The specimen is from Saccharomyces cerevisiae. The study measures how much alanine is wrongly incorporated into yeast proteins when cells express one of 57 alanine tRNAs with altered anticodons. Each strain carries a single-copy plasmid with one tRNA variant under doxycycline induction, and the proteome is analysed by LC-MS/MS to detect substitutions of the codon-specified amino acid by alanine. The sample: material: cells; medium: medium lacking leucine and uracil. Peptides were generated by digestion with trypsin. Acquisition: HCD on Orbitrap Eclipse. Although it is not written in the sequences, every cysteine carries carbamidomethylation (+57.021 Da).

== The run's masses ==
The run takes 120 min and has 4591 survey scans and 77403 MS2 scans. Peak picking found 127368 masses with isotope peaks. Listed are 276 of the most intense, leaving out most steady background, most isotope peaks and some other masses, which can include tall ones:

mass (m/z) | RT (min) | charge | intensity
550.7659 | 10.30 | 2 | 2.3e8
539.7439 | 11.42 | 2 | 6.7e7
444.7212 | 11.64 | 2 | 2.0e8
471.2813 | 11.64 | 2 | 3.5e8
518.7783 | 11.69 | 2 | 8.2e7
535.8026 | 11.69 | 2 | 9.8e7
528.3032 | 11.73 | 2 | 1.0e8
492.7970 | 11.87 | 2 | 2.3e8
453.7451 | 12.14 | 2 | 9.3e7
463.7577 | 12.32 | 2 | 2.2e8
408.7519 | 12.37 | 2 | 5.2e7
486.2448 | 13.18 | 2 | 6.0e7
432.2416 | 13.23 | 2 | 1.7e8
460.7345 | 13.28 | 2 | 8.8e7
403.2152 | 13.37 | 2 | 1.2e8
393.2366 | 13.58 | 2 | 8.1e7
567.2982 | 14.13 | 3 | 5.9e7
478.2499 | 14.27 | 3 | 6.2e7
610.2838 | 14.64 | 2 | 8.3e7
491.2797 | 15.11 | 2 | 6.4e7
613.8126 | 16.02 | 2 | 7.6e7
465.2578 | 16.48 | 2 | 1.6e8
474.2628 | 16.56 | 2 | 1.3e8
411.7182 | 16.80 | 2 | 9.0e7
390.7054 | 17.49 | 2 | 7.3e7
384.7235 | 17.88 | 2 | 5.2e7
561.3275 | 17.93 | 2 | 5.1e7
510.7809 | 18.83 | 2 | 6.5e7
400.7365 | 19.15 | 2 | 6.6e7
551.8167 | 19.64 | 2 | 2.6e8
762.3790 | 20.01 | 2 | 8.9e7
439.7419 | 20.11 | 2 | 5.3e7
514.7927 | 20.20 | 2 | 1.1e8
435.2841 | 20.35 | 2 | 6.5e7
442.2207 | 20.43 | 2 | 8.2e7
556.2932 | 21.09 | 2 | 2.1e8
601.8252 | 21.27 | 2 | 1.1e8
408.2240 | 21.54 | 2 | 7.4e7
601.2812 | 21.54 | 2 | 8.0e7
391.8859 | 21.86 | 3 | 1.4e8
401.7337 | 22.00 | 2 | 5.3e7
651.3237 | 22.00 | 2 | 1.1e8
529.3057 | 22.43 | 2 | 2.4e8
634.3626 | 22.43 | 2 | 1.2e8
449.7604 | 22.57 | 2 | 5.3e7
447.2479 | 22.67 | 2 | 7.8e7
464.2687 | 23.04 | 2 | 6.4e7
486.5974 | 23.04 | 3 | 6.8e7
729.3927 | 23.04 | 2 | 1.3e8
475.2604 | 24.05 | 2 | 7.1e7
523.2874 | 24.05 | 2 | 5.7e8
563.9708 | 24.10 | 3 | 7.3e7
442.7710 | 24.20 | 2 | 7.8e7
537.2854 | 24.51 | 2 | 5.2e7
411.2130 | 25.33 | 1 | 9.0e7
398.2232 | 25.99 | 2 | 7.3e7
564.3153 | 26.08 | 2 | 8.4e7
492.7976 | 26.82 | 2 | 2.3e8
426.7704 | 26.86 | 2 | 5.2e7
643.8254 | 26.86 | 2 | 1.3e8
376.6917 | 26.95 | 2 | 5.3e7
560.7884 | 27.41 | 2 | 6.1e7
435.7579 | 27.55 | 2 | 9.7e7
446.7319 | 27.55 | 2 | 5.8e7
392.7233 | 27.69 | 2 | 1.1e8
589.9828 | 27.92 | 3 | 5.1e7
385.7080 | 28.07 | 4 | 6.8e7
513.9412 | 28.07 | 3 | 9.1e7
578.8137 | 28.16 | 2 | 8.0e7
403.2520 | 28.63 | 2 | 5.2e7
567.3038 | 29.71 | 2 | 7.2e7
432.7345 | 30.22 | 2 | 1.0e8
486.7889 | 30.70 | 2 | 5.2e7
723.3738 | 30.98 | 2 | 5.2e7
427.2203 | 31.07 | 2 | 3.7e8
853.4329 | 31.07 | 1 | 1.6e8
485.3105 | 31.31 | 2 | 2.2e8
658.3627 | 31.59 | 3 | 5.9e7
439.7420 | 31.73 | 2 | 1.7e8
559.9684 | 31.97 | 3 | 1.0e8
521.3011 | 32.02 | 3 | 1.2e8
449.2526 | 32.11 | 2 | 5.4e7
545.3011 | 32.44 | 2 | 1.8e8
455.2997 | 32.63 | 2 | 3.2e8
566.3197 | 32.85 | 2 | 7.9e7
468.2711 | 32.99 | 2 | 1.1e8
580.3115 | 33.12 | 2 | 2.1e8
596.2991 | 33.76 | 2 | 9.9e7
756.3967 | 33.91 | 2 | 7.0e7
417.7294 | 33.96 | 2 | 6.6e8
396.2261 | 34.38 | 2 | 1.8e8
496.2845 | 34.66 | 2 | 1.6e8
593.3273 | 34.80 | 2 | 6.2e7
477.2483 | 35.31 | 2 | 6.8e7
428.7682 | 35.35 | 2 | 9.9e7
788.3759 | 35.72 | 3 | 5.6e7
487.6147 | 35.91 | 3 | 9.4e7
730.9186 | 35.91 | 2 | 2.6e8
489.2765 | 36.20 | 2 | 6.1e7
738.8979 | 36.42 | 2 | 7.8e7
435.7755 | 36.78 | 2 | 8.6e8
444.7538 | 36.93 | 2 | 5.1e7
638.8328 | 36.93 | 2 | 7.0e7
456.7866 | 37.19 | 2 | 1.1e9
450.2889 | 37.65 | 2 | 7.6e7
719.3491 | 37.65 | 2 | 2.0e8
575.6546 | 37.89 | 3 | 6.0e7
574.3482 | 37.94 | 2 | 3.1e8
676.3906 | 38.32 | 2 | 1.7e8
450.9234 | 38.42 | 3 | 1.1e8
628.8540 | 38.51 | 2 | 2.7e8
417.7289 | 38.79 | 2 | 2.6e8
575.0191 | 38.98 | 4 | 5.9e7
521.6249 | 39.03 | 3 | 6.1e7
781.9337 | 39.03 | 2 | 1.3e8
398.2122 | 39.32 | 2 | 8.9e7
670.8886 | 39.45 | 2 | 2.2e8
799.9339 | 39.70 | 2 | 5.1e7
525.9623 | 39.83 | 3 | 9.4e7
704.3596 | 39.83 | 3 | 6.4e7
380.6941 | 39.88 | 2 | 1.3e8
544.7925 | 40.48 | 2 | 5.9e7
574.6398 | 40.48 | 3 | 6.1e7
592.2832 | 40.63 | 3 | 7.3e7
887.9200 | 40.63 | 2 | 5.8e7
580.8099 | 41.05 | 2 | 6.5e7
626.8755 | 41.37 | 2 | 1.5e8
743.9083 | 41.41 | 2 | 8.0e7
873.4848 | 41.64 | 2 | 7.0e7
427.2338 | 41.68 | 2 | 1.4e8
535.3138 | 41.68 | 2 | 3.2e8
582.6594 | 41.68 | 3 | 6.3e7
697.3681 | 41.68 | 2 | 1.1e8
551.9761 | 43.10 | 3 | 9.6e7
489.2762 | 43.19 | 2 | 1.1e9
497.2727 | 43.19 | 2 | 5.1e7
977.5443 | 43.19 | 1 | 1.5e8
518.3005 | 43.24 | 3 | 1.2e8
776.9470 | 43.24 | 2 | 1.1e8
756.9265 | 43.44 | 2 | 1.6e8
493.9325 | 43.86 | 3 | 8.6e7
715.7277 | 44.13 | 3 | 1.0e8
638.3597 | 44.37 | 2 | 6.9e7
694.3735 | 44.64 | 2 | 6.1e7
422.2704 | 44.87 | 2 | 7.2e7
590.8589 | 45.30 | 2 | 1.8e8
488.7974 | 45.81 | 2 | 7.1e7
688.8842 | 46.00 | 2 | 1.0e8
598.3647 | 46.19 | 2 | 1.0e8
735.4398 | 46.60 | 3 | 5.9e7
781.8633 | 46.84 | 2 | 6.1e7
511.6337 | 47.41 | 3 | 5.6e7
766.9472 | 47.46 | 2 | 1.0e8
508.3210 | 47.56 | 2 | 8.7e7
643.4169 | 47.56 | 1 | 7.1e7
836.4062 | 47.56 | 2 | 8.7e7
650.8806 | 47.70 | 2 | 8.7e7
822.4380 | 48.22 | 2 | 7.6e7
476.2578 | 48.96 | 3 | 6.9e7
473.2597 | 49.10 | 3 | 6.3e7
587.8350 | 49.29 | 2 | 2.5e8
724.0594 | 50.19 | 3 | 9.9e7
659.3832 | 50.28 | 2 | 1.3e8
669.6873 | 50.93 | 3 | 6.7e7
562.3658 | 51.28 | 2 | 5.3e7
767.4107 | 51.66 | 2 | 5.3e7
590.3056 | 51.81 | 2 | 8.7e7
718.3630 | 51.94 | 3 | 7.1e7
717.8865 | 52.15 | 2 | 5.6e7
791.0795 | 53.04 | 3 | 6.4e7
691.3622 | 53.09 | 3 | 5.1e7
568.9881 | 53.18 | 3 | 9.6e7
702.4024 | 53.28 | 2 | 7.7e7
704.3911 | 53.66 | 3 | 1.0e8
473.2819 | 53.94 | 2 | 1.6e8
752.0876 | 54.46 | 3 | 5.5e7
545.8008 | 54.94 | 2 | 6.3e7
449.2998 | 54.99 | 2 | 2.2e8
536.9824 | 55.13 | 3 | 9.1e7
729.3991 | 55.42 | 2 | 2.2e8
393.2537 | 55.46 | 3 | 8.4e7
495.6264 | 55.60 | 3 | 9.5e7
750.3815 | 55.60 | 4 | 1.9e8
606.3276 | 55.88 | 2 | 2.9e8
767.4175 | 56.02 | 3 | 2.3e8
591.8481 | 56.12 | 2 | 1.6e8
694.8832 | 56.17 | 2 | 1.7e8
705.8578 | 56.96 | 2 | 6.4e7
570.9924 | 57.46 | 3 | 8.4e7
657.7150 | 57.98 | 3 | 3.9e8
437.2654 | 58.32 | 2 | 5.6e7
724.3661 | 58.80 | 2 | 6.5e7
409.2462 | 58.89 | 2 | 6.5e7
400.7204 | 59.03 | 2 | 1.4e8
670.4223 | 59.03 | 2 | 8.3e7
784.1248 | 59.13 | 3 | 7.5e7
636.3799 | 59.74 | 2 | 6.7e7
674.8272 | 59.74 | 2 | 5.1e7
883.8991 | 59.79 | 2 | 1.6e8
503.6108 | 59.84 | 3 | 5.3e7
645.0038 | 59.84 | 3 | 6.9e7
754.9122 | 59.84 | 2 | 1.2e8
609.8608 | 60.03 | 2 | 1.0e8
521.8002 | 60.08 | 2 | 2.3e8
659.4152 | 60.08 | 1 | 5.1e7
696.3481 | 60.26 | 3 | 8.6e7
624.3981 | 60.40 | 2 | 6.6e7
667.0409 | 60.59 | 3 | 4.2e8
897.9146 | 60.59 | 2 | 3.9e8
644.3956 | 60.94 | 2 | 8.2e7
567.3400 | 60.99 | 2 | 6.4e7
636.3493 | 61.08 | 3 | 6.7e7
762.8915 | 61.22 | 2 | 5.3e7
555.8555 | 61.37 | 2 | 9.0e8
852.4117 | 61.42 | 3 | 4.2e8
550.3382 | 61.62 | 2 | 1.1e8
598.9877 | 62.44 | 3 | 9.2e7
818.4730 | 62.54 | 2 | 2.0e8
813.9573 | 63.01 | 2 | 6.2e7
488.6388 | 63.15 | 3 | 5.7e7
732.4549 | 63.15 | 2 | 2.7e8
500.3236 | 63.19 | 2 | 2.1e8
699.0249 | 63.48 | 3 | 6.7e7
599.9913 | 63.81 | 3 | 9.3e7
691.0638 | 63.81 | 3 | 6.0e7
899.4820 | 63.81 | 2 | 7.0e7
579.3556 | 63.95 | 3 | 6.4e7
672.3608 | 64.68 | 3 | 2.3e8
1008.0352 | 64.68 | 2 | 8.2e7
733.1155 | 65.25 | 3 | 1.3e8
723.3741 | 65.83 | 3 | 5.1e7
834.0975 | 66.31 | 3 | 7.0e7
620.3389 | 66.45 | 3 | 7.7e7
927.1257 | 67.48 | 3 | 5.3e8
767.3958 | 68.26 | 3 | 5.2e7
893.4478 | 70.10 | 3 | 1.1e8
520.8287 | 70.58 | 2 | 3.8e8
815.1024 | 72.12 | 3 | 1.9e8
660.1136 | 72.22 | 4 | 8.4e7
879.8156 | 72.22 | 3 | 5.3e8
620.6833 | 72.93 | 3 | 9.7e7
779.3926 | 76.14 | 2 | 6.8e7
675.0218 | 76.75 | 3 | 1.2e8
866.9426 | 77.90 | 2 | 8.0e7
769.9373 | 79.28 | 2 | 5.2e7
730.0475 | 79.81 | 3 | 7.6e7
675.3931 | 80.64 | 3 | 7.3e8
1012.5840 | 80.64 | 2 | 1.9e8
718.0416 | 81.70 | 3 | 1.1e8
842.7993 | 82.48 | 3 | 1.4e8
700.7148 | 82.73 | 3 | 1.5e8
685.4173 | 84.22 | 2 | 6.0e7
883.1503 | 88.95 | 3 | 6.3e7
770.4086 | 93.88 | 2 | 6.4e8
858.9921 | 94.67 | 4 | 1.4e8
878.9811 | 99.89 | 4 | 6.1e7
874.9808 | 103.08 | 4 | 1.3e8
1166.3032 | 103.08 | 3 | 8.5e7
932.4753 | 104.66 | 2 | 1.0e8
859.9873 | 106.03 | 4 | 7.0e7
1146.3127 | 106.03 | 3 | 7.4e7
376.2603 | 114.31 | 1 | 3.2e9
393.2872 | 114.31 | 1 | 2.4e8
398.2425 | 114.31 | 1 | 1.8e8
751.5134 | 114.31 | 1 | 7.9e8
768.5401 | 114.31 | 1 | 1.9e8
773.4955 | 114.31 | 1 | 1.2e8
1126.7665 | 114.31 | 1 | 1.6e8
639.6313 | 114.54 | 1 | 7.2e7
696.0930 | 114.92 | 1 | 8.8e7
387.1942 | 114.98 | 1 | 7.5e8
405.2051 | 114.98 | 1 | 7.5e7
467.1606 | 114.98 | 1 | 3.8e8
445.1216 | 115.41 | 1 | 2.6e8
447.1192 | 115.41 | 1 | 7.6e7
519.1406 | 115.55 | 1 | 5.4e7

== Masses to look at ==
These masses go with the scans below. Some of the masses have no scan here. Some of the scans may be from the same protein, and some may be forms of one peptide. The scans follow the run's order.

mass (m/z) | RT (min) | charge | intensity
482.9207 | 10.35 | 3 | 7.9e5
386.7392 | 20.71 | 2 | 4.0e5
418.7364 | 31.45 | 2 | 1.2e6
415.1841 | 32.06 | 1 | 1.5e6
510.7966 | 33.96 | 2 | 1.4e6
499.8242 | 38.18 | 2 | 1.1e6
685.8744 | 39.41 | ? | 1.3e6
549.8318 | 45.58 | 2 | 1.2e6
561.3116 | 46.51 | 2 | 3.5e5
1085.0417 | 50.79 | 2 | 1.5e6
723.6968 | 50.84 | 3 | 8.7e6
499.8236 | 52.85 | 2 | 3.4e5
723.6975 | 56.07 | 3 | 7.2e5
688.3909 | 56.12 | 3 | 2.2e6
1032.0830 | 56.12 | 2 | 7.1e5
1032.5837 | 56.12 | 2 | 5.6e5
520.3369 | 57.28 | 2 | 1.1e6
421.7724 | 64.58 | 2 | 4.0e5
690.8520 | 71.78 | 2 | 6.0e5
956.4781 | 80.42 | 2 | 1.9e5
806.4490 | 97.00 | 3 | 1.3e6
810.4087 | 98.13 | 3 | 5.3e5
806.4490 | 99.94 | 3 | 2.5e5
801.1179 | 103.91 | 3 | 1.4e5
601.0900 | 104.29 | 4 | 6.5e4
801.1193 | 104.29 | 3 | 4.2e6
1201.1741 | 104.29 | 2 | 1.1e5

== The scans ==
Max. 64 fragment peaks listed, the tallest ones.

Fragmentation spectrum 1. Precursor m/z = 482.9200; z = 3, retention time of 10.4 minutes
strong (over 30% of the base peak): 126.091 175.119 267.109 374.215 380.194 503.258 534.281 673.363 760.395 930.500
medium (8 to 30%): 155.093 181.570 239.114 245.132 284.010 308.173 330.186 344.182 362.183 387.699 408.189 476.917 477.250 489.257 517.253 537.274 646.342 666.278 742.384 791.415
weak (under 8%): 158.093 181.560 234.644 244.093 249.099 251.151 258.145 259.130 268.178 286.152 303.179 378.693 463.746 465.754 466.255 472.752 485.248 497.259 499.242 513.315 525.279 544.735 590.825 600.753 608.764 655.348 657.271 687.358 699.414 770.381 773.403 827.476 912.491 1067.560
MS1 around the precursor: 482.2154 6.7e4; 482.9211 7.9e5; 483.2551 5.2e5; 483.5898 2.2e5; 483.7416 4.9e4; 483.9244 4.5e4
First choice: HEIHK(ac)SK(ac)EAQR (strong)
Peak labels:
- 760.395: y6
- 126.091: imm. K(ac)-NH3
- 534.281: y8++
- 503.258: y4
- 673.363: y5
- 380.194: b3
- 175.119: y1
- 267.109: b2
- 930.500: y7
- 374.215: y3
- 517.253: b4
- 362.183: b3-H2O
- 489.257: a4
- 477.250: precursor-NH3+++
- 344.182: b5++
- 476.917: precursor-H2O+++
- 387.699: b6++
- 742.384: y6-H2O
- 308.173: HK(ac) internal
- 646.342: y10-H2O++
- 537.274: b8++
- 239.114: a2
- 463.746: b7-H2O++
- 472.752: b7++
- 286.152: y2-NH3
- 655.348: y10++
- 258.145: K(ac)S internal
- 485.248: y4-H2O
- 525.279: y8-H2O++
- 378.693: b6-H2O++
- 303.179: y2
- 249.099: b2-H2O
- 259.130: b4++
- 466.255: y7++ isotope
- 912.491: y7-H2O
- 251.151: IH internal
- 465.754: y7++
- 158.093: y1-NH3
- 590.825: y9++
- 687.358: b5
- 1067.560: y8
- 499.242: b4-H2O

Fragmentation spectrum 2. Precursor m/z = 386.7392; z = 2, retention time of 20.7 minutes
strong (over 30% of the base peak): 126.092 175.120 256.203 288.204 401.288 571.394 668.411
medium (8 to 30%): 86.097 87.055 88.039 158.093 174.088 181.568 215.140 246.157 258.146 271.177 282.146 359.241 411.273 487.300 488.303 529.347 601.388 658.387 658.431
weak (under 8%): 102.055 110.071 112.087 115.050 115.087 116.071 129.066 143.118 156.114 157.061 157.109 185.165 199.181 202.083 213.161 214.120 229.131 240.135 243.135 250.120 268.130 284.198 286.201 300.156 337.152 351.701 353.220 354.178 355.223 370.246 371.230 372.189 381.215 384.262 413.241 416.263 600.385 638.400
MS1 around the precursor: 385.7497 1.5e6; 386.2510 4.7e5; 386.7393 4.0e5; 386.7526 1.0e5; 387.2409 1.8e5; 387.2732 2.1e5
First choice: NSLVAIR (weak)
Peak labels:
- 175.120: y1
- 288.204: y2
- 571.394: y5
- 86.097: imm. L/I
- 359.241: y3
- 271.177: y2-NH3
- 658.431: y6
- 87.055: a1
- 158.093: y1-NH3
- 174.088: a2
- 284.198: LVA internal
- 286.201: y5++
- 112.087: imm. R-NH3
- 371.230: SLVA internal
- 157.109: y1-H2O
- 202.083: b2

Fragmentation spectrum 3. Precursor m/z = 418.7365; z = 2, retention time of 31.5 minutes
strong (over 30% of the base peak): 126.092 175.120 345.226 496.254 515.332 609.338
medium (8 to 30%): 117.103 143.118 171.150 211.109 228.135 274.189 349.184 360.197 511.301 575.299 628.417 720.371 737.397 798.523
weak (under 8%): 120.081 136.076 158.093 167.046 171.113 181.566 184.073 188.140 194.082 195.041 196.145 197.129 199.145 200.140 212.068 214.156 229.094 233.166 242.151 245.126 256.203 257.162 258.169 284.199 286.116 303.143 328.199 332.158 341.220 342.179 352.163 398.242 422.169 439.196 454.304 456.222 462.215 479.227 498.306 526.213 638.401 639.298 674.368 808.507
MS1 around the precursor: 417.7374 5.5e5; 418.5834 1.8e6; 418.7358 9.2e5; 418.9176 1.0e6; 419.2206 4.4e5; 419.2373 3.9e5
First choice: VQIFSSR (strong)
Peak labels:
- 609.338: y5
- 175.120: y1
- 496.254: y4
- 228.135: b2
- 720.371: y6-NH3
- 360.197: y6-H2O++
- 211.109: b2-NH3
- 349.184: y3
- 737.397: y6
- 158.093: y1-NH3
- 120.081: imm. F
- 341.220: b3
- 332.158: y3-NH3
- 245.126: y2-NH3
- 479.227: y4-NH3
- 200.140: a2

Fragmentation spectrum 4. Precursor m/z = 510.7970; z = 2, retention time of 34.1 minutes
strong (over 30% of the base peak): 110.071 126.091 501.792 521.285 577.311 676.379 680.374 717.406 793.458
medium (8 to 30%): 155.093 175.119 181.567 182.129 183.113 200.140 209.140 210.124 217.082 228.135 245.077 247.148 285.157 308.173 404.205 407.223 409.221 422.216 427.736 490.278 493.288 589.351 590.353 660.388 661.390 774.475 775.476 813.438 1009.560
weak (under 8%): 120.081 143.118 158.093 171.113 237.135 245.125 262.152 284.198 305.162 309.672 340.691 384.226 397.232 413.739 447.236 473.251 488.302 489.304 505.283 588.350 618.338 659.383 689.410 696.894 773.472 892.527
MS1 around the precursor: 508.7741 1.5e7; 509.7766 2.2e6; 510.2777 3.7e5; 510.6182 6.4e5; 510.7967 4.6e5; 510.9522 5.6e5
First choice: QVIK(ac)TFSR (very strong)
Peak labels:
- 501.792: precursor-H2O++
- 793.458: y6
- 680.374: y5
- 126.091: imm. K(ac)-NH3
- 200.140: a2
- 175.119: y1
- 210.124: b2-H2O
- 409.221: y3
- 228.135: b2
- 397.232: y6++
- 143.118: imm. K(ac)
- 262.152: y2
- 120.081: imm. F
- 892.527: y7
- 340.691: y5++
- 245.125: y2-NH3
- 158.093: y1-NH3

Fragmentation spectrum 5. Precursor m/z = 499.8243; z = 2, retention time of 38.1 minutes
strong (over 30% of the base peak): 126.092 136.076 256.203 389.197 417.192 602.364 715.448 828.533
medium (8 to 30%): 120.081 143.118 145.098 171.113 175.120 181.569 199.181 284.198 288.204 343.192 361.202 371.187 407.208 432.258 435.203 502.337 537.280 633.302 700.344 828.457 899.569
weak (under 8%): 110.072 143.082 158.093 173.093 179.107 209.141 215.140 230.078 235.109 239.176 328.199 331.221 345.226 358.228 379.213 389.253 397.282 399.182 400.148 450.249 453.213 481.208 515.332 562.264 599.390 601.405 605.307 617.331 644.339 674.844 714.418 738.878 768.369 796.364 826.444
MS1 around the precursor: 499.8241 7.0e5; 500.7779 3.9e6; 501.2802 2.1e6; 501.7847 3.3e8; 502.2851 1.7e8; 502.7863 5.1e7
First choice: VALISK(ac)K(ac)R (strong)
Peak labels:
- 715.448: y5
- 602.364: y4
- 256.203: a3
- 126.092: imm. K(ac)-NH3
- 828.533: y6
- 284.198: b3
- 175.120: y1
- 171.113: b2
- 143.118: a2
- 899.569: y7
- 515.332: y3
- 345.226: y2
- 358.228: y5++
- 158.093: y1-NH3
- 328.199: y2-NH3
- 397.282: b4

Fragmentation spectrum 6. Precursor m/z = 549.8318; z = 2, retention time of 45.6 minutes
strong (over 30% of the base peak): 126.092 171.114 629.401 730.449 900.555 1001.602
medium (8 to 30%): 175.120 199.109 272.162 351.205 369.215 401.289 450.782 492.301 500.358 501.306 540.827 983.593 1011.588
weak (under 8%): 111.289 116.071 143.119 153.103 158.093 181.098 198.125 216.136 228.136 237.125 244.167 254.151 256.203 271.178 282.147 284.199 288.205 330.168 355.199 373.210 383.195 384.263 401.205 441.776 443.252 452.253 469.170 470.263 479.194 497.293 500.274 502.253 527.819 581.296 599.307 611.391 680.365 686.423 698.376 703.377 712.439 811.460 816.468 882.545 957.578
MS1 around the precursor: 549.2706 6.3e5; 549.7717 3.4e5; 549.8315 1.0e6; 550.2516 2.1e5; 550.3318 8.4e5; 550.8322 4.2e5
First choice: PTK(ac)TEVIIR (very strong)
Peak labels:
- 730.449: y6
- 900.555: y7
- 1001.602: y8
- 629.401: y5
- 126.092: imm. K(ac)-NH3
- 171.114: a2
- 351.205: b3-H2O
- 500.358: y4
- 175.120: y1
- 199.109: b2
- 540.827: precursor-H2O++
- 272.162: TK(ac) internal
- 501.306: y8++
- 401.289: y3
- 369.215: b3
- 492.301: y8-H2O++
- 983.593: y8-H2O
- 450.782: y7++
- 288.205: y2
- 698.376: b6
- 599.307: b5
- 470.263: b4
- 271.178: y2-NH3
- 452.253: b4-H2O
- 712.439: y6-H2O
- 373.210: TK(ac)T internal
- 181.098: b2-H2O
- 441.776: y7-H2O++
- 330.168: TEV internal
- 811.460: b7
- 254.151: TK(ac)-H2O internal
- 882.545: y7-H2O
- 500.274: K(ac)TEV internal
- 401.205: K(ac)TE internal
- 581.296: b5-H2O
- 383.195: K(ac)TE-H2O internal
- 611.391: y5-H2O
- 680.365: b6-H2O
- 384.263: y3-NH3
- 443.252: TEVI internal
- 244.167: TK(ac)-CO internal
- 143.119: imm. K(ac)
- 502.253: TK(ac)TE internal
- 355.199: TK(ac)T-H2O internal
- 158.093: y1-NH3

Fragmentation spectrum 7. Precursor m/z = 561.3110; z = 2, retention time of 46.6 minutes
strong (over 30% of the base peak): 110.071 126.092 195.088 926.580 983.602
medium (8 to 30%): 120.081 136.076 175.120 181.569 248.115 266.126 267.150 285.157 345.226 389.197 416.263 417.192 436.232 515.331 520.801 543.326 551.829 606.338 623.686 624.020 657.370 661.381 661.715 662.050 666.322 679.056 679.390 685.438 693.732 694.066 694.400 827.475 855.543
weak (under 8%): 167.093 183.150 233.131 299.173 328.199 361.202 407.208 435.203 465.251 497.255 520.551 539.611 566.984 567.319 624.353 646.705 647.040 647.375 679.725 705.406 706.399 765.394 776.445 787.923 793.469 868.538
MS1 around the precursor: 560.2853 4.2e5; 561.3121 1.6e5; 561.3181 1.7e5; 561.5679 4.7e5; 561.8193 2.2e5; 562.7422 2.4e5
First choice: FFK(ac)NPSALR (strong)
Peak labels:
- 126.092: imm. K(ac)-NH3
- 543.326: y5
- 175.120: y1
- 827.475: y7
- 120.081: imm. F
- 657.370: y6
- 267.150: a2
- 465.251: b3

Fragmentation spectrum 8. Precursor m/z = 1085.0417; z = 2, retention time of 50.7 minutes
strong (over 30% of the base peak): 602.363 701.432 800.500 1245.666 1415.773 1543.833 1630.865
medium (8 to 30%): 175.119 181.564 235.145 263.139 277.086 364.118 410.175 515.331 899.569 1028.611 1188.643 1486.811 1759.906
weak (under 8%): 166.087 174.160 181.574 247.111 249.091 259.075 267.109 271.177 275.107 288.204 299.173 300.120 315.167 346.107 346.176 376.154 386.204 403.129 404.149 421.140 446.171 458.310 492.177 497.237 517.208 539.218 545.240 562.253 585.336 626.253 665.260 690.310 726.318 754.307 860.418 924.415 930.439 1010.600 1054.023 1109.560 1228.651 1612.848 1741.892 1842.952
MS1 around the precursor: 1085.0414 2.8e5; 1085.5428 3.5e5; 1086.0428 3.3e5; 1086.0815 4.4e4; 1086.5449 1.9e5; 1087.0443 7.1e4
First choice: YVM(ox)ESGAK(ac)GCEVVVSGK(ac)LR (strong)
Peak labels:
- 1245.666: y11
- 602.363: y5
- 1415.773: y12
- 701.432: y6
- 1543.833: y14
- 800.500: y7
- 1630.865: y15
- 277.086: M(ox)E internal
- 410.175: b3
- 1188.643: y10
- 899.569: y8
- 1759.906: y16
- 235.145: a2
- 1486.811: y13
- 515.331: y4
- 1028.611: y9
- 175.119: y1
- 263.139: b2
- 364.118: M(ox)ES internal
- 259.075: M(ox)E-H2O internal
- 288.204: y2
- 539.218: b4
- 446.171: GCEV internal
- 315.167: SGK(ac) internal
- 458.310: y3
- 376.154: VM(ox)E internal
- 247.111: VM(ox) internal
- 346.176: b3-CH4SO
- 249.091: M(ox)E-CO internal
- 1741.892: y16-H2O
- 386.204: SGAK(ac) internal
- 754.307: b7
- 690.310: b7-CH4SO
- 517.208: K(ac)GCE internal
- 1842.952: y17-CH4SO
- 346.107: M(ox)ES-H2O internal
- 924.415: b8
- 860.418: b8-CH4SO
- 626.253: b5
- 299.173: GAK(ac) internal
- 1010.600: y9-H2O
- 562.253: b5-CH4SO
- 421.140: M(ox)ESG internal
- 585.336: y5-NH3
- 726.318: b13-NH3++
- 1612.848: y15-H2O
- 665.260: b6-H2O
- 271.177: y2-NH3

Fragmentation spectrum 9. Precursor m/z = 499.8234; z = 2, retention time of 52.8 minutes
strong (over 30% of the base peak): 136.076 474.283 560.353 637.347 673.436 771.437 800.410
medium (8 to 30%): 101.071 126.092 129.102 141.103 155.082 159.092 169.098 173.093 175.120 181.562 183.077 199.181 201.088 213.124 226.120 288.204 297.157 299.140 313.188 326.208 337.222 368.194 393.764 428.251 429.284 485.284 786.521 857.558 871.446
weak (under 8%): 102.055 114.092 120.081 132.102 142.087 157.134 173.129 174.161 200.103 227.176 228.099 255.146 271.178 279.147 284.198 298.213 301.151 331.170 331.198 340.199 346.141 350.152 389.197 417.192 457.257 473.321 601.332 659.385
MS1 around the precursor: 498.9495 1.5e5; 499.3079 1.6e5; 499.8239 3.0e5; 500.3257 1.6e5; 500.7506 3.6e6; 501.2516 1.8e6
First choice: (ac)-VALISKK(ac)R (weak) / (ac)-VALISK(ac)KR (weak)
Peak labels under the best match:
- 673.436: y5
- 560.353: y4
- 175.120: y1
- 213.124: b2
- 126.092: imm. K(ac)-NH3
- 857.558: y7
- 326.208: b3
- 429.284: y7++
- 393.764: y6++
- 337.222: y5++
- 786.521: y6
- 114.092: a1
- 142.087: b1
- 298.213: a3
- 473.321: y3
Looks chimeric with: EAYYWLR (2+, m/z 500.75): b2 201.088, y2 288.204, y3 474.283, y4 637.347, y5 800.410, y6 871.446

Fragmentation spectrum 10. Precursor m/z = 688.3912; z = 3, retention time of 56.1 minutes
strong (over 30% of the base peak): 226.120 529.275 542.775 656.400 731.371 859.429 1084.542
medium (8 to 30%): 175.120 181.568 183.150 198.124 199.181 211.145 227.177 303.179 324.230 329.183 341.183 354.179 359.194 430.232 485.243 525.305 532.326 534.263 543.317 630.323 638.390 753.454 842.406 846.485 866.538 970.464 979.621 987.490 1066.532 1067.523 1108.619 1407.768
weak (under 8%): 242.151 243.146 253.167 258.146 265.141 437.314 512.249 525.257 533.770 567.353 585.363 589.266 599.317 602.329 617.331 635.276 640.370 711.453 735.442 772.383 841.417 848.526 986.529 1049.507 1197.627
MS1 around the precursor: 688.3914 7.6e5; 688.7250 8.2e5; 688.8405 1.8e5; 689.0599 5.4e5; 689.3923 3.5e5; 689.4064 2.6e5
First choice: IITSK(ac)APLLPQQTTPEQR (very strong)
Peak labels:
- 1084.542: y9
- 859.429: y7
- 542.775: y9++
- 731.371: y6
- 529.275: y4
- 226.120: PQ internal
- 656.400: b6
- 630.323: y5
- 534.263: y9-NH3++
- 199.181: a2
- 354.179: PQQ internal
- 987.490: y8
- 430.232: TSK(ac)A internal
- 866.538: b8
- 753.454: b7
- 303.179: y2
- 638.390: b6-H2O
- 842.406: y7-NH3
- 970.464: y8-NH3
- 227.177: b2
- 211.145: PL internal
- 175.120: y1
- 1067.523: y9-NH3
- 485.243: y8-H2O++
- 329.183: SK(ac)A internal
- 359.194: TSK(ac) internal
- 183.150: PL-CO internal
- 324.230: PLL internal
- 341.183: TSK(ac)-H2O internal
- 979.621: b9
- 1066.532: y9-H2O
- 198.124: PQ-CO internal
- 1407.768: y12
- 599.317: y10++
- 585.363: b5
- 533.770: y9-H2O++
- 512.249: y4-NH3
- 1197.627: y10
- 841.417: y7-H2O
- 258.146: SK(ac) internal
- 567.353: b5-H2O
- 242.151: K(ac)A internal
- 848.526: b8-H2O
- 735.442: b7-H2O
- 265.141: y4++

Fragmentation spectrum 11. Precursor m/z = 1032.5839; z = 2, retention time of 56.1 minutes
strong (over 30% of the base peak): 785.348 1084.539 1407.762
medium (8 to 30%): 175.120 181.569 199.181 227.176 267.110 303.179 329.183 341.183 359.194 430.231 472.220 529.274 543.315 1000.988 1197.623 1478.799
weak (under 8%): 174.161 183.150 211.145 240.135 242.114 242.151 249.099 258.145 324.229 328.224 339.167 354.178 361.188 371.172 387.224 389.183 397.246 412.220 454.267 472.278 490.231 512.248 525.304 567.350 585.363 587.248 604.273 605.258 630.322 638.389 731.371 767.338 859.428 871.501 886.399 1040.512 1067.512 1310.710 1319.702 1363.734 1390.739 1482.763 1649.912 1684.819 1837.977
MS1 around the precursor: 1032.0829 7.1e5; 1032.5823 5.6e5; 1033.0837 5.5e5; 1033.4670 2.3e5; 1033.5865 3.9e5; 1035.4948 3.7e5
First choice: IITSK(ac)APLLPQQTTPEQR isolated at M+1 (very strong)
Peak labels:
- 1407.762: y12
- 1084.539: y9
- 1478.799: y13
- 529.274: y4
- 1197.623: y10
- 430.231: TSK(ac)A internal
- 341.183: TSK(ac)-H2O internal
- 359.194: TSK(ac) internal
- 329.183: SK(ac)A internal
- 303.179: y2
- 199.181: a2
- 227.176: b2
- 175.120: y1
- 211.145: PL internal
- 258.145: SK(ac) internal
- 630.322: y5
- 731.371: y6
- 328.224: b3
- 859.428: y7
- 1310.710: y11
- 512.248: y4-NH3
- 324.229: PLL internal
- 567.350: b5-H2O
- 242.151: K(ac)A internal
- 1067.512: y9-NH3
- 354.178: PQQ internal
- 240.135: SK(ac)-H2O internal
- 638.389: b6-H2O
- 472.278: ITSK(ac) internal
- 1390.739: y12-NH3
- 397.246: b4-H2O
- 183.150: PL-CO internal
- 585.363: b5

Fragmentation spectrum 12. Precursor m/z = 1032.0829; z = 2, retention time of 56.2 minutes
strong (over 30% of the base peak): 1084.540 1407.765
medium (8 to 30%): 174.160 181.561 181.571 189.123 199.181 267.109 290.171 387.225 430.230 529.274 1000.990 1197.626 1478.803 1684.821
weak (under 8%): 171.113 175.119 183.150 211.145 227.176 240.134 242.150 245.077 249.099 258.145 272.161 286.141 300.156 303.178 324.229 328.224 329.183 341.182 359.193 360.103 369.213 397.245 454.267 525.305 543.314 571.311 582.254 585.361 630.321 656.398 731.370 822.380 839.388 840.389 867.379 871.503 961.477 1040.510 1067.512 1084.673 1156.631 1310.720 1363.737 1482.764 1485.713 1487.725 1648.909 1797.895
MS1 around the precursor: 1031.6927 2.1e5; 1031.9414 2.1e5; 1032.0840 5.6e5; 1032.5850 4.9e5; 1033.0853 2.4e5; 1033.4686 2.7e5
The same neutral mass as scan 10, in a different charge state and at about the same time. Shared peaks include that scan's y1, y2, y4, y5, y6, y9, y10 and y12.
First choice: IITSK(ac)APLLPQQTTPEQR (very strong)
Peak labels:
- 1407.765: y12
- 1084.540: y9
- 1478.803: y13
- 529.274: y4
- 1197.626: y10
- 430.230: TSK(ac)A internal
- 199.181: a2
- 359.193: TSK(ac) internal
- 303.178: y2
- 341.182: TSK(ac)-H2O internal
- 211.145: PL internal
- 731.370: y6
- 175.119: y1
- 258.145: SK(ac) internal
- 242.150: K(ac)A internal
- 329.183: SK(ac)A internal
- 656.398: b6
- 227.176: b2
- 300.156: TTP internal
- 324.229: PLL internal
- 397.245: b4-H2O
- 630.321: y5
- 183.150: PL-CO internal
- 240.134: SK(ac)-H2O internal
- 1310.720: y11
- 1067.512: y9-NH3
- 1648.909: y14
- 328.224: b3
- 585.361: b5

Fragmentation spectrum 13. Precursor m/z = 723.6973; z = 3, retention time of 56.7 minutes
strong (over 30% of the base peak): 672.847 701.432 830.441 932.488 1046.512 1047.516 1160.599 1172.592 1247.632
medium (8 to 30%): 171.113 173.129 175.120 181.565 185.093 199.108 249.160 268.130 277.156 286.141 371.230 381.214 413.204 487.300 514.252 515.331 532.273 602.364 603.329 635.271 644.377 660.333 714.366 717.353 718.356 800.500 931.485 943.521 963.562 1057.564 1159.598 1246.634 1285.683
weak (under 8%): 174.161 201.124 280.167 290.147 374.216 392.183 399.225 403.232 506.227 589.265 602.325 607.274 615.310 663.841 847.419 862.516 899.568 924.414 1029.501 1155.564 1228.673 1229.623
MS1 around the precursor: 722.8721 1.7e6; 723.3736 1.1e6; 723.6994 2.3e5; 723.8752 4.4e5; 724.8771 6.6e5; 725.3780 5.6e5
First choice: YVM(ox)ESGAK(ac)GCEVVVSGK(ac)LR (very weak)
Peak labels:
- 701.432: y6
- 800.500: y7
- 602.364: y5
- 175.120: y1
- 515.331: y4
- 899.568: y8
- 924.414: b8

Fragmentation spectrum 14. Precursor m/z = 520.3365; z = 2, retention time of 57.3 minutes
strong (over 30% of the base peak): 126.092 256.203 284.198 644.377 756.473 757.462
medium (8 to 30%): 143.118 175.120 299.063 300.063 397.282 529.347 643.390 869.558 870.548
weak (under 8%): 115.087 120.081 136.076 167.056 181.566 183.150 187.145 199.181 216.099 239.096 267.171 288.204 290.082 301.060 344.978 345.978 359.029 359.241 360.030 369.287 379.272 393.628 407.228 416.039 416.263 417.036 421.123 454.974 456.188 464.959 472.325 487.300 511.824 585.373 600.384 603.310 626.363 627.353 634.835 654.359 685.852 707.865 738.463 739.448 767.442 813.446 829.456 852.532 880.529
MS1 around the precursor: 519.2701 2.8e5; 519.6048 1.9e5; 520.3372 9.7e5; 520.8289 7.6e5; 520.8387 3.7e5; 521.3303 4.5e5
First choice: K(ac)LLNGLAIR (very strong)
Peak labels:
- 256.203: a2
- 756.473: y7
- 126.092: imm. K(ac)-NH3
- 284.198: b2
- 643.390: y6
- 529.347: y5
- 869.558: y8
- 397.282: b3
- 175.120: y1
- 143.118: a1
- 739.448: y7-NH3
- 359.241: y3
- 472.325: y4
- 626.363: y6-NH3
- 267.171: b2-NH3
- 288.204: y2
- 511.824: precursor-NH3++
- 852.532: y8-NH3
- 379.272: b3-H2O
- 369.287: a3

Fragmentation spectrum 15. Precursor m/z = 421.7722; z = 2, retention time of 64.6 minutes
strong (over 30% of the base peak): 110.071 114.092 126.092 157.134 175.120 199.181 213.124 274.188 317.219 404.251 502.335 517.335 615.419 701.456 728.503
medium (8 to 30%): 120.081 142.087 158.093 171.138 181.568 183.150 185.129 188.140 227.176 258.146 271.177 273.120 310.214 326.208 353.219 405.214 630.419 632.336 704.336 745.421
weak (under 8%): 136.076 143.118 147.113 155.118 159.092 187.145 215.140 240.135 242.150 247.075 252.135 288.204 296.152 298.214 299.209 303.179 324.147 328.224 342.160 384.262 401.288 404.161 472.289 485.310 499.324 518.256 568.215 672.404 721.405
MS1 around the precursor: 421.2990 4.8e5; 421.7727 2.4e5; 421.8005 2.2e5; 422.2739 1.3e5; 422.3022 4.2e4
First choice: (ac)-VALISK(ac)K (strong) / (ac)-VALISKK(ac) (very weak)
Peak labels under the best match:
- 517.335: y4
- 404.251: y3
- 126.092: imm. K(ac)-NH3
- 114.092: a1
- 213.124: b2
- 701.456: y6
- 317.219: y2
- 630.419: y5
- 142.087: b1
- 185.129: a2
- 326.208: b3
- 298.214: a3
- 499.324: y4-H2O
- 147.113: y1
- 143.118: imm. K(ac)
- 299.209: y2-H2O

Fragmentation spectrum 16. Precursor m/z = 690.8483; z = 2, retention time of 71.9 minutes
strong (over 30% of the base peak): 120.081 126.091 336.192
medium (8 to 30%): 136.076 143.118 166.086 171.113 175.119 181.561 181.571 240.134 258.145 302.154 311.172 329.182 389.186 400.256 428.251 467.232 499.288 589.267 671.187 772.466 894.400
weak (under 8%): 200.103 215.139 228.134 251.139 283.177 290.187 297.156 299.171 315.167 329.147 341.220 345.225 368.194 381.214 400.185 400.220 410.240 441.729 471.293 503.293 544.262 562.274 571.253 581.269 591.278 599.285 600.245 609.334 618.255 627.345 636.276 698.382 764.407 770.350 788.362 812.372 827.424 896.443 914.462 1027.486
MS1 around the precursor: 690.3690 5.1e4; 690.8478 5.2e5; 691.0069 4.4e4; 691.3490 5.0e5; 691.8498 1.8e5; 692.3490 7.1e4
First choice: GLSAVAQAESMK(ac)F (very strong)
Peak labels:
- 126.091: imm. K(ac)-NH3
- 336.192: y2
- 120.081: imm. F
- 311.172: b4-H2O
- 240.134: b3-H2O
- 143.118: a2
- 166.086: y1
- 389.186: SMK(ac) internal
- 258.145: b3
- 428.251: b5
- 329.182: b4
- 171.113: b2
- 499.288: b6
- 467.232: y3
- 400.256: a5
- 302.154: MK(ac) internal
- 827.424: b9
- 896.443: b10-H2O
- 698.382: b8
- 200.103: AQ internal
- 627.345: b7
- 609.334: b7-H2O
- 410.240: b5-H2O
- 562.274: y10++
- 1027.486: b11-H2O
- 914.462: b10
- 329.147: QAE internal
- 400.185: AQAE internal
- 299.171: VAQ internal
- 471.293: a6

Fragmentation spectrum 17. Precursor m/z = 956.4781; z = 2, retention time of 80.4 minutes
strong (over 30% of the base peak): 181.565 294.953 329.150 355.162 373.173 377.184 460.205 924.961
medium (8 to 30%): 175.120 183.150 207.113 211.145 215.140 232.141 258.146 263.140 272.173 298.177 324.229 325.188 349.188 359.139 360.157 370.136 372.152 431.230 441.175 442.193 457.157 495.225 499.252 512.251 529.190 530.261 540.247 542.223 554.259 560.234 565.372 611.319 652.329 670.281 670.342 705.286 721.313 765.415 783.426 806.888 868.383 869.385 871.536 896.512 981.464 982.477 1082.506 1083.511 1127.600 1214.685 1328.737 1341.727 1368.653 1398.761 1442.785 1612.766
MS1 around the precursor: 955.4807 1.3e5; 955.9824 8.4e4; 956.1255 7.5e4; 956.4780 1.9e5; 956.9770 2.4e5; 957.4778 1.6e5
First choice: VSLPFDK(carb)TIFTSADDGR (weak)
Peak labels:
- 1612.766: y14
- 1368.653: y12
- 175.120: y1
- 868.383: y8
- 981.464: y9
- 1082.506: y10
- 806.888: y14++
- 721.313: y7
- 232.141: y2

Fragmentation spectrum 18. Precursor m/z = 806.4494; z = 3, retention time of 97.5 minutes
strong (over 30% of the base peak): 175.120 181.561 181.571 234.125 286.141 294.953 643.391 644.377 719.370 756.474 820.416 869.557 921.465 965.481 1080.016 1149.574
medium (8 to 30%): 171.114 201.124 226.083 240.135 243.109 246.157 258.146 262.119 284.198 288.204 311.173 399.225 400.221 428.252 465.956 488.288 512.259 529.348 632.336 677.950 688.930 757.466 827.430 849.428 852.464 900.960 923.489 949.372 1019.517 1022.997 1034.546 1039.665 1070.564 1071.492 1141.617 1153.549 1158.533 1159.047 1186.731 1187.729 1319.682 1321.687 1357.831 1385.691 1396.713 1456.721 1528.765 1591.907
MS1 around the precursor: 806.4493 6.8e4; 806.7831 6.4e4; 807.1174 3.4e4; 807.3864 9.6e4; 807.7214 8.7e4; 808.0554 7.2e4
Against scan 16, the neutral mass is about 1036.64 Da heavier. Recurring here: scan 16's b2, b3, b5 and b9.
First choice: GLSAVAQAESM(ox)K(ac)FK(ac)LLNGLAIR (strong)
Peak labels:
- 869.557: y8
- 175.120: y1
- 643.391: y6
- 756.474: y7
- 1187.729: y10 isotope
- 1039.665: y9
- 1186.731: y10
- 311.173: b4-H2O
- 827.430: b9
- 240.135: b3-H2O
- 529.348: y5
- 258.146: b3
- 288.204: y2
- 428.252: b5
- 171.114: b2
- 488.288: K(ac)FK(ac) internal

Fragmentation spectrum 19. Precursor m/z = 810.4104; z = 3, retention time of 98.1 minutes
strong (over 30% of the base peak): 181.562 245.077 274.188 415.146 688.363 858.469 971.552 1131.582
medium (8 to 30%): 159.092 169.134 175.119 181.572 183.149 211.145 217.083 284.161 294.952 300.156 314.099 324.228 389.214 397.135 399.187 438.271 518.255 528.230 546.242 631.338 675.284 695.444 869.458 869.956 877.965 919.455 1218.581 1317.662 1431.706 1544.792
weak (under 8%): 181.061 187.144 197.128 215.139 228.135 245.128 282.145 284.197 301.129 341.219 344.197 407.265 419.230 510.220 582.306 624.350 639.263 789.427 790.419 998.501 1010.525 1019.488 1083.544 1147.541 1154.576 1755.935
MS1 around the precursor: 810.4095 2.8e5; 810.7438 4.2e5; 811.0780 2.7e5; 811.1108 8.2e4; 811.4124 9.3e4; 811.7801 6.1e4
First choice: DESTLEPLLNWCLK(ac)GIEDVR (very strong)
Peak labels:
- 688.363: y6
- 274.188: y2
- 858.469: y7
- 1131.582: y9
- 971.552: y8
- 415.146: b4-H2O
- 245.077: b2
- 1431.706: y11
- 217.083: a2
- 518.255: y4
- 1317.662: y10
- 159.092: imm. W
- 877.965: y14++
- 438.271: PLLN internal
- 175.119: y1
- 211.145: PL internal
- 528.230: b5-H2O
- 631.338: y5
- 183.149: PL-CO internal
- 314.099: b3-H2O
- 869.956: y14-NH3++ isotope
- 675.284: b6
- 389.214: y3
- 324.228: PLL internal
- 300.156: GIE internal
- 1544.792: y12
- 546.242: b5
- 869.458: y14-NH3++
- 228.135: LN internal
- 624.350: PLLNW internal
- 187.144: TL-CO internal
- 301.129: NW internal
- 282.145: GIE-H2O internal
- 215.139: TL internal
- 197.128: TL-H2O internal
- 341.219: LLN internal
- 284.197: LK(ac) internal
- 998.501: b9

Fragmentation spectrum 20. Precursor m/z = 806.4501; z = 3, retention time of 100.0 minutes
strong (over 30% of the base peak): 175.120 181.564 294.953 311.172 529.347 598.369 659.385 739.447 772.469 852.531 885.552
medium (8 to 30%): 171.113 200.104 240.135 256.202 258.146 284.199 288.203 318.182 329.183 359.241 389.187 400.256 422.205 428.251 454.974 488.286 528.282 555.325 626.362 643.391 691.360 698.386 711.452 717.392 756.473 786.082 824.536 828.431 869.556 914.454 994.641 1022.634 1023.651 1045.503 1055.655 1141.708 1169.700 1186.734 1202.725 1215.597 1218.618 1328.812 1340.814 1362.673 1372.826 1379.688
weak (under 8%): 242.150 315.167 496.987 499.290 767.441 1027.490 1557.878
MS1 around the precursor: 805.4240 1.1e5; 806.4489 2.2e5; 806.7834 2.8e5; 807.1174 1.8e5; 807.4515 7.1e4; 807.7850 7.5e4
Same precursor as scan 18, but 3 min later. Shared peaks include that scan's b5, y1, y2, y5, y6, y7, y8 and y10.
First choice: GLSAVAQAESM(ox)K(ac)FK(ac)LLNGLAIR (strong)
Peak labels:
- 852.531: y8-NH3
- 311.172: b4-H2O
- 739.447: y7-NH3
- 175.120: y1
- 529.347: y5
- 329.183: b4
- 1022.634: y9-NH3
- 240.135: b3-H2O
- 428.251: b5
- 1169.700: y10-NH3
- 258.146: b3
- 359.241: y3
- 400.256: a5
- 869.556: y8
- 626.362: y6-NH3
- 171.113: b2
- 698.386: b8
- 288.203: y2
- 643.391: y6
- 488.286: K(ac)FK(ac) internal
- 1186.734: y10
- 756.473: y7
- 914.454: b10
- 242.150: AVA internal
- 499.290: b6

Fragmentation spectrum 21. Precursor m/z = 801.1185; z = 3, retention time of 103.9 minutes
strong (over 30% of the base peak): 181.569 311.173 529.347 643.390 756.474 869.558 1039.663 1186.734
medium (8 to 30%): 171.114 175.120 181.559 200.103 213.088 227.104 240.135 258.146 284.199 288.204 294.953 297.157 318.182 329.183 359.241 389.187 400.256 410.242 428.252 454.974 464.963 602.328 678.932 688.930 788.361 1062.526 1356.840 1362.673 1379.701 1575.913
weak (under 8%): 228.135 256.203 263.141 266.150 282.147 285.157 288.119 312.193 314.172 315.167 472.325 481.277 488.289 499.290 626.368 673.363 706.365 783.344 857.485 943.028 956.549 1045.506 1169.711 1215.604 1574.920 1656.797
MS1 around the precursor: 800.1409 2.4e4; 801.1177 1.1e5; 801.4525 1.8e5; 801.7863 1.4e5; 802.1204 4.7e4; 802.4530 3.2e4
Against scan 18, this peptide measures about 15.99 Da lighter. Shared peaks include that scan's y1, y2, y5, y6, y7, y8, y9 and y10.
First choice: GLSAVAQAESMK(ac)FK(ac)LLNGLAIR (strong)
Peak labels:
- 756.474: y7
- 869.558: y8
- 643.390: y6
- 1039.663: y9
- 1186.734: y10
- 311.173: b4-H2O
- 529.347: y5
- 175.120: y1
- 240.135: b3-H2O
- 258.146: b3
- 359.241: y3
- 329.183: b4
- 1356.840: y11
- 428.252: b5
- 400.256: a5
- 1575.913: y13 isotope
- 318.182: K(ac)F internal
- 284.199: K(ac)L internal
- 288.204: y2
- 389.187: SMK(ac) internal
- 171.114: b2
- 200.103: AQ internal
- 1362.673: b13
- 410.242: b5-H2O
- 228.135: LN internal
- 1045.506: b11
- 1574.920: y13
- 472.325: y4
- 256.203: K(ac)L-CO internal
- 481.277: b6-H2O
- 285.157: LNG internal
- 1215.604: b12
- 626.368: y6-NH3
- 1169.711: y10-NH3
- 943.028: y16-H2O++
- 488.289: K(ac)FK(ac) internal
- 288.119: AES internal
- 499.290: b6

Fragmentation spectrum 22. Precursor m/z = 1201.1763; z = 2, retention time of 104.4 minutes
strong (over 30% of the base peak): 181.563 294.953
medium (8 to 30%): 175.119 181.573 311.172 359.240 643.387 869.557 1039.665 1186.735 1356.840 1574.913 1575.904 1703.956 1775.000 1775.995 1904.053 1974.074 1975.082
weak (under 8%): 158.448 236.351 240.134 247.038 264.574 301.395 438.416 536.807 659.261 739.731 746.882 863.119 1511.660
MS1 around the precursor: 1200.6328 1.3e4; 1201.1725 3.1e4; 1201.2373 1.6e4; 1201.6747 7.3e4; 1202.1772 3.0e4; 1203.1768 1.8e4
Same neutral mass as scan 21, at another charge and at about the same time. The peaks in common include that scan's y1, y3, y6, y8, y9, y10, y11 and y13.
First choice: GLSAVAQAESMK(ac)FK(ac)LLNGLAIR (strong)
Peak labels:
- 1975.082: y17 isotope
- 1575.904: y13 isotope
- 1775.995: y15 isotope
- 311.172: b4-H2O
- 1574.913: y13
- 1186.735: y10
- 1775.000: y15
- 1356.840: y11
- 1039.665: y9
- 643.387: y6
- 1974.074: y17
- 359.240: y3
- 869.557: y8
- 1703.956: y14
- 175.119: y1
- 240.134: b3-H2O

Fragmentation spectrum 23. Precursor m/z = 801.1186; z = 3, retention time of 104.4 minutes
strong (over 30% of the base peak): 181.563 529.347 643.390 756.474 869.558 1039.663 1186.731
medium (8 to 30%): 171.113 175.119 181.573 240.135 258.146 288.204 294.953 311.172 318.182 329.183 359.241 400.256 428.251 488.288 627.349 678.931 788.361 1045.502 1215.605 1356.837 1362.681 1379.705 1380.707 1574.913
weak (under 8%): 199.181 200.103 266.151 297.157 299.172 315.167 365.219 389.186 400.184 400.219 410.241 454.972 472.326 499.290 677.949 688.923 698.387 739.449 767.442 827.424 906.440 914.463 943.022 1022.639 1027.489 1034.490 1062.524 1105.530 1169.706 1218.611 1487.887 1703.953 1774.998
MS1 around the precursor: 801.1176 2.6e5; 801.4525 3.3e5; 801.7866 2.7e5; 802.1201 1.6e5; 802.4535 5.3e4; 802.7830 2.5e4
Same precursor as scan 21. The peaks in common include scan 21's y5, y6, y7, y8, y9, y10, y11 and y13.
First choice: GLSAVAQAESMK(ac)FK(ac)LLNGLAIR (strong)
Peak labels:
- 869.558: y8
- 756.474: y7
- 643.390: y6
- 1039.663: y9
- 1186.731: y10
- 529.347: y5
- 311.172: b4-H2O
- 359.241: y3
- 329.183: b4
- 175.119: y1
- 1356.837: y11
- 240.135: b3-H2O
- 428.251: b5
- 678.931: y11++
- 258.146: b3
- 1574.913: y13
- 1362.681: b13
- 318.182: K(ac)F internal
- 400.256: a5
- 1215.605: b12
- 288.204: y2
- 488.288: K(ac)FK(ac) internal
- 627.349: b7
- 1045.502: b11
- 171.113: b2
- 827.424: b9
- 389.186: SMK(ac) internal
- 472.326: y4
- 1487.887: y12
- 200.103: AQ internal
- 739.449: y7-NH3
- 1169.706: y10-NH3
- 1027.489: b11-H2O
- 410.241: b5-H2O
- 299.172: VAQ internal
- 499.290: b6
- 1774.998: y15
- 698.387: b8
- 1022.639: y9-NH3
- 400.184: AQAE internal
- 1703.953: y14
- 914.463: b10
- 943.022: y16-H2O++

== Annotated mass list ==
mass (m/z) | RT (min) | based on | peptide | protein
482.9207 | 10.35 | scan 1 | HEIHK(ac)SK(ac)EAQR | UTP15
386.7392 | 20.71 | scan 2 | NSLVAIR (uncertain) | SCC2, if the peptide is right
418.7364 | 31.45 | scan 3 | VQIFSSR | UTP15
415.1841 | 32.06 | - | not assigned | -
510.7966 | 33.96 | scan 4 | QVIK(ac)TFSR | UTP15
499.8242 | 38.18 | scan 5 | VALISK(ac)K(ac)R | RPS3
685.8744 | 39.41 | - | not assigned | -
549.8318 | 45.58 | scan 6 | PTK(ac)TEVIIR | RPS3
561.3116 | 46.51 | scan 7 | FFK(ac)NPSALR | SCC2
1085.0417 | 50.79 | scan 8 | YVM(ox)ESGAK(ac)GCEVVVSGK(ac)LR | RPS3
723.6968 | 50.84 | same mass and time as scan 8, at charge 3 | YVM(ox)ESGAK(ac)GCEVVVSGK(ac)LR | RPS3
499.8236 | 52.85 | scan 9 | (ac)-VALISKK(ac)R (site uncertain) | RPS3
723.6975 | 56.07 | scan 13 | YVM(ox)ESGAK(ac)GCEVVVSGK(ac)LR (only a guess) | RPS3, if the peptide is right
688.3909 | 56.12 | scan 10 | IITSK(ac)APLLPQQTTPEQR | UTP15
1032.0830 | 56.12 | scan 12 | IITSK(ac)APLLPQQTTPEQR | UTP15
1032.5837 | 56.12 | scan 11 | IITSK(ac)APLLPQQTTPEQR isolated at M+1 | UTP15
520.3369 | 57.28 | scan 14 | K(ac)LLNGLAIR | RPS3
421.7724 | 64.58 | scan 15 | (ac)-VALISK(ac)K (site uncertain) | RPS3
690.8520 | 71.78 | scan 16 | GLSAVAQAESMK(ac)F | RPS3
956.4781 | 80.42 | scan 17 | VSLPFDK(carb)TIFTSADDGR (only a guess) | SCC2, if the peptide is right
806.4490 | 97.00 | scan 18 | GLSAVAQAESM(ox)K(ac)FK(ac)LLNGLAIR | RPS3
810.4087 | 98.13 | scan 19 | DESTLEPLLNWCLK(ac)GIEDVR | UTP15
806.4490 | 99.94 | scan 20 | GLSAVAQAESM(ox)K(ac)FK(ac)LLNGLAIR | RPS3
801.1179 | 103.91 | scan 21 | GLSAVAQAESMK(ac)FK(ac)LLNGLAIR | RPS3
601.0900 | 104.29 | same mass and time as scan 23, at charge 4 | GLSAVAQAESMK(ac)FK(ac)LLNGLAIR | RPS3
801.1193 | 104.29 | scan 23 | GLSAVAQAESMK(ac)FK(ac)LLNGLAIR | RPS3
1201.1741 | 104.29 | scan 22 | GLSAVAQAESMK(ac)FK(ac)LLNGLAIR | RPS3

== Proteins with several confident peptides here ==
- Scans 1, 3, 4, 10, 11, 12 and 19: 5 peptides of U3 small nucleolar RNA-associated protein 15 (UTP15, Q04305). These scans cover residues 8-25, 63-69, 72-79, 435-454 and 493-503 of its 513 residues.
- Scans 5, 6, 8, 9, 14, 15, 16, 18, 20, 21, 22 and 23: 7 peptides of Small ribosomal subunit protein uS3 (RPS3, P05750). These scans cover residues 2-9, 43-51, 95-116 and 125-143 of its 240 residues. Scan 13 may belong here too.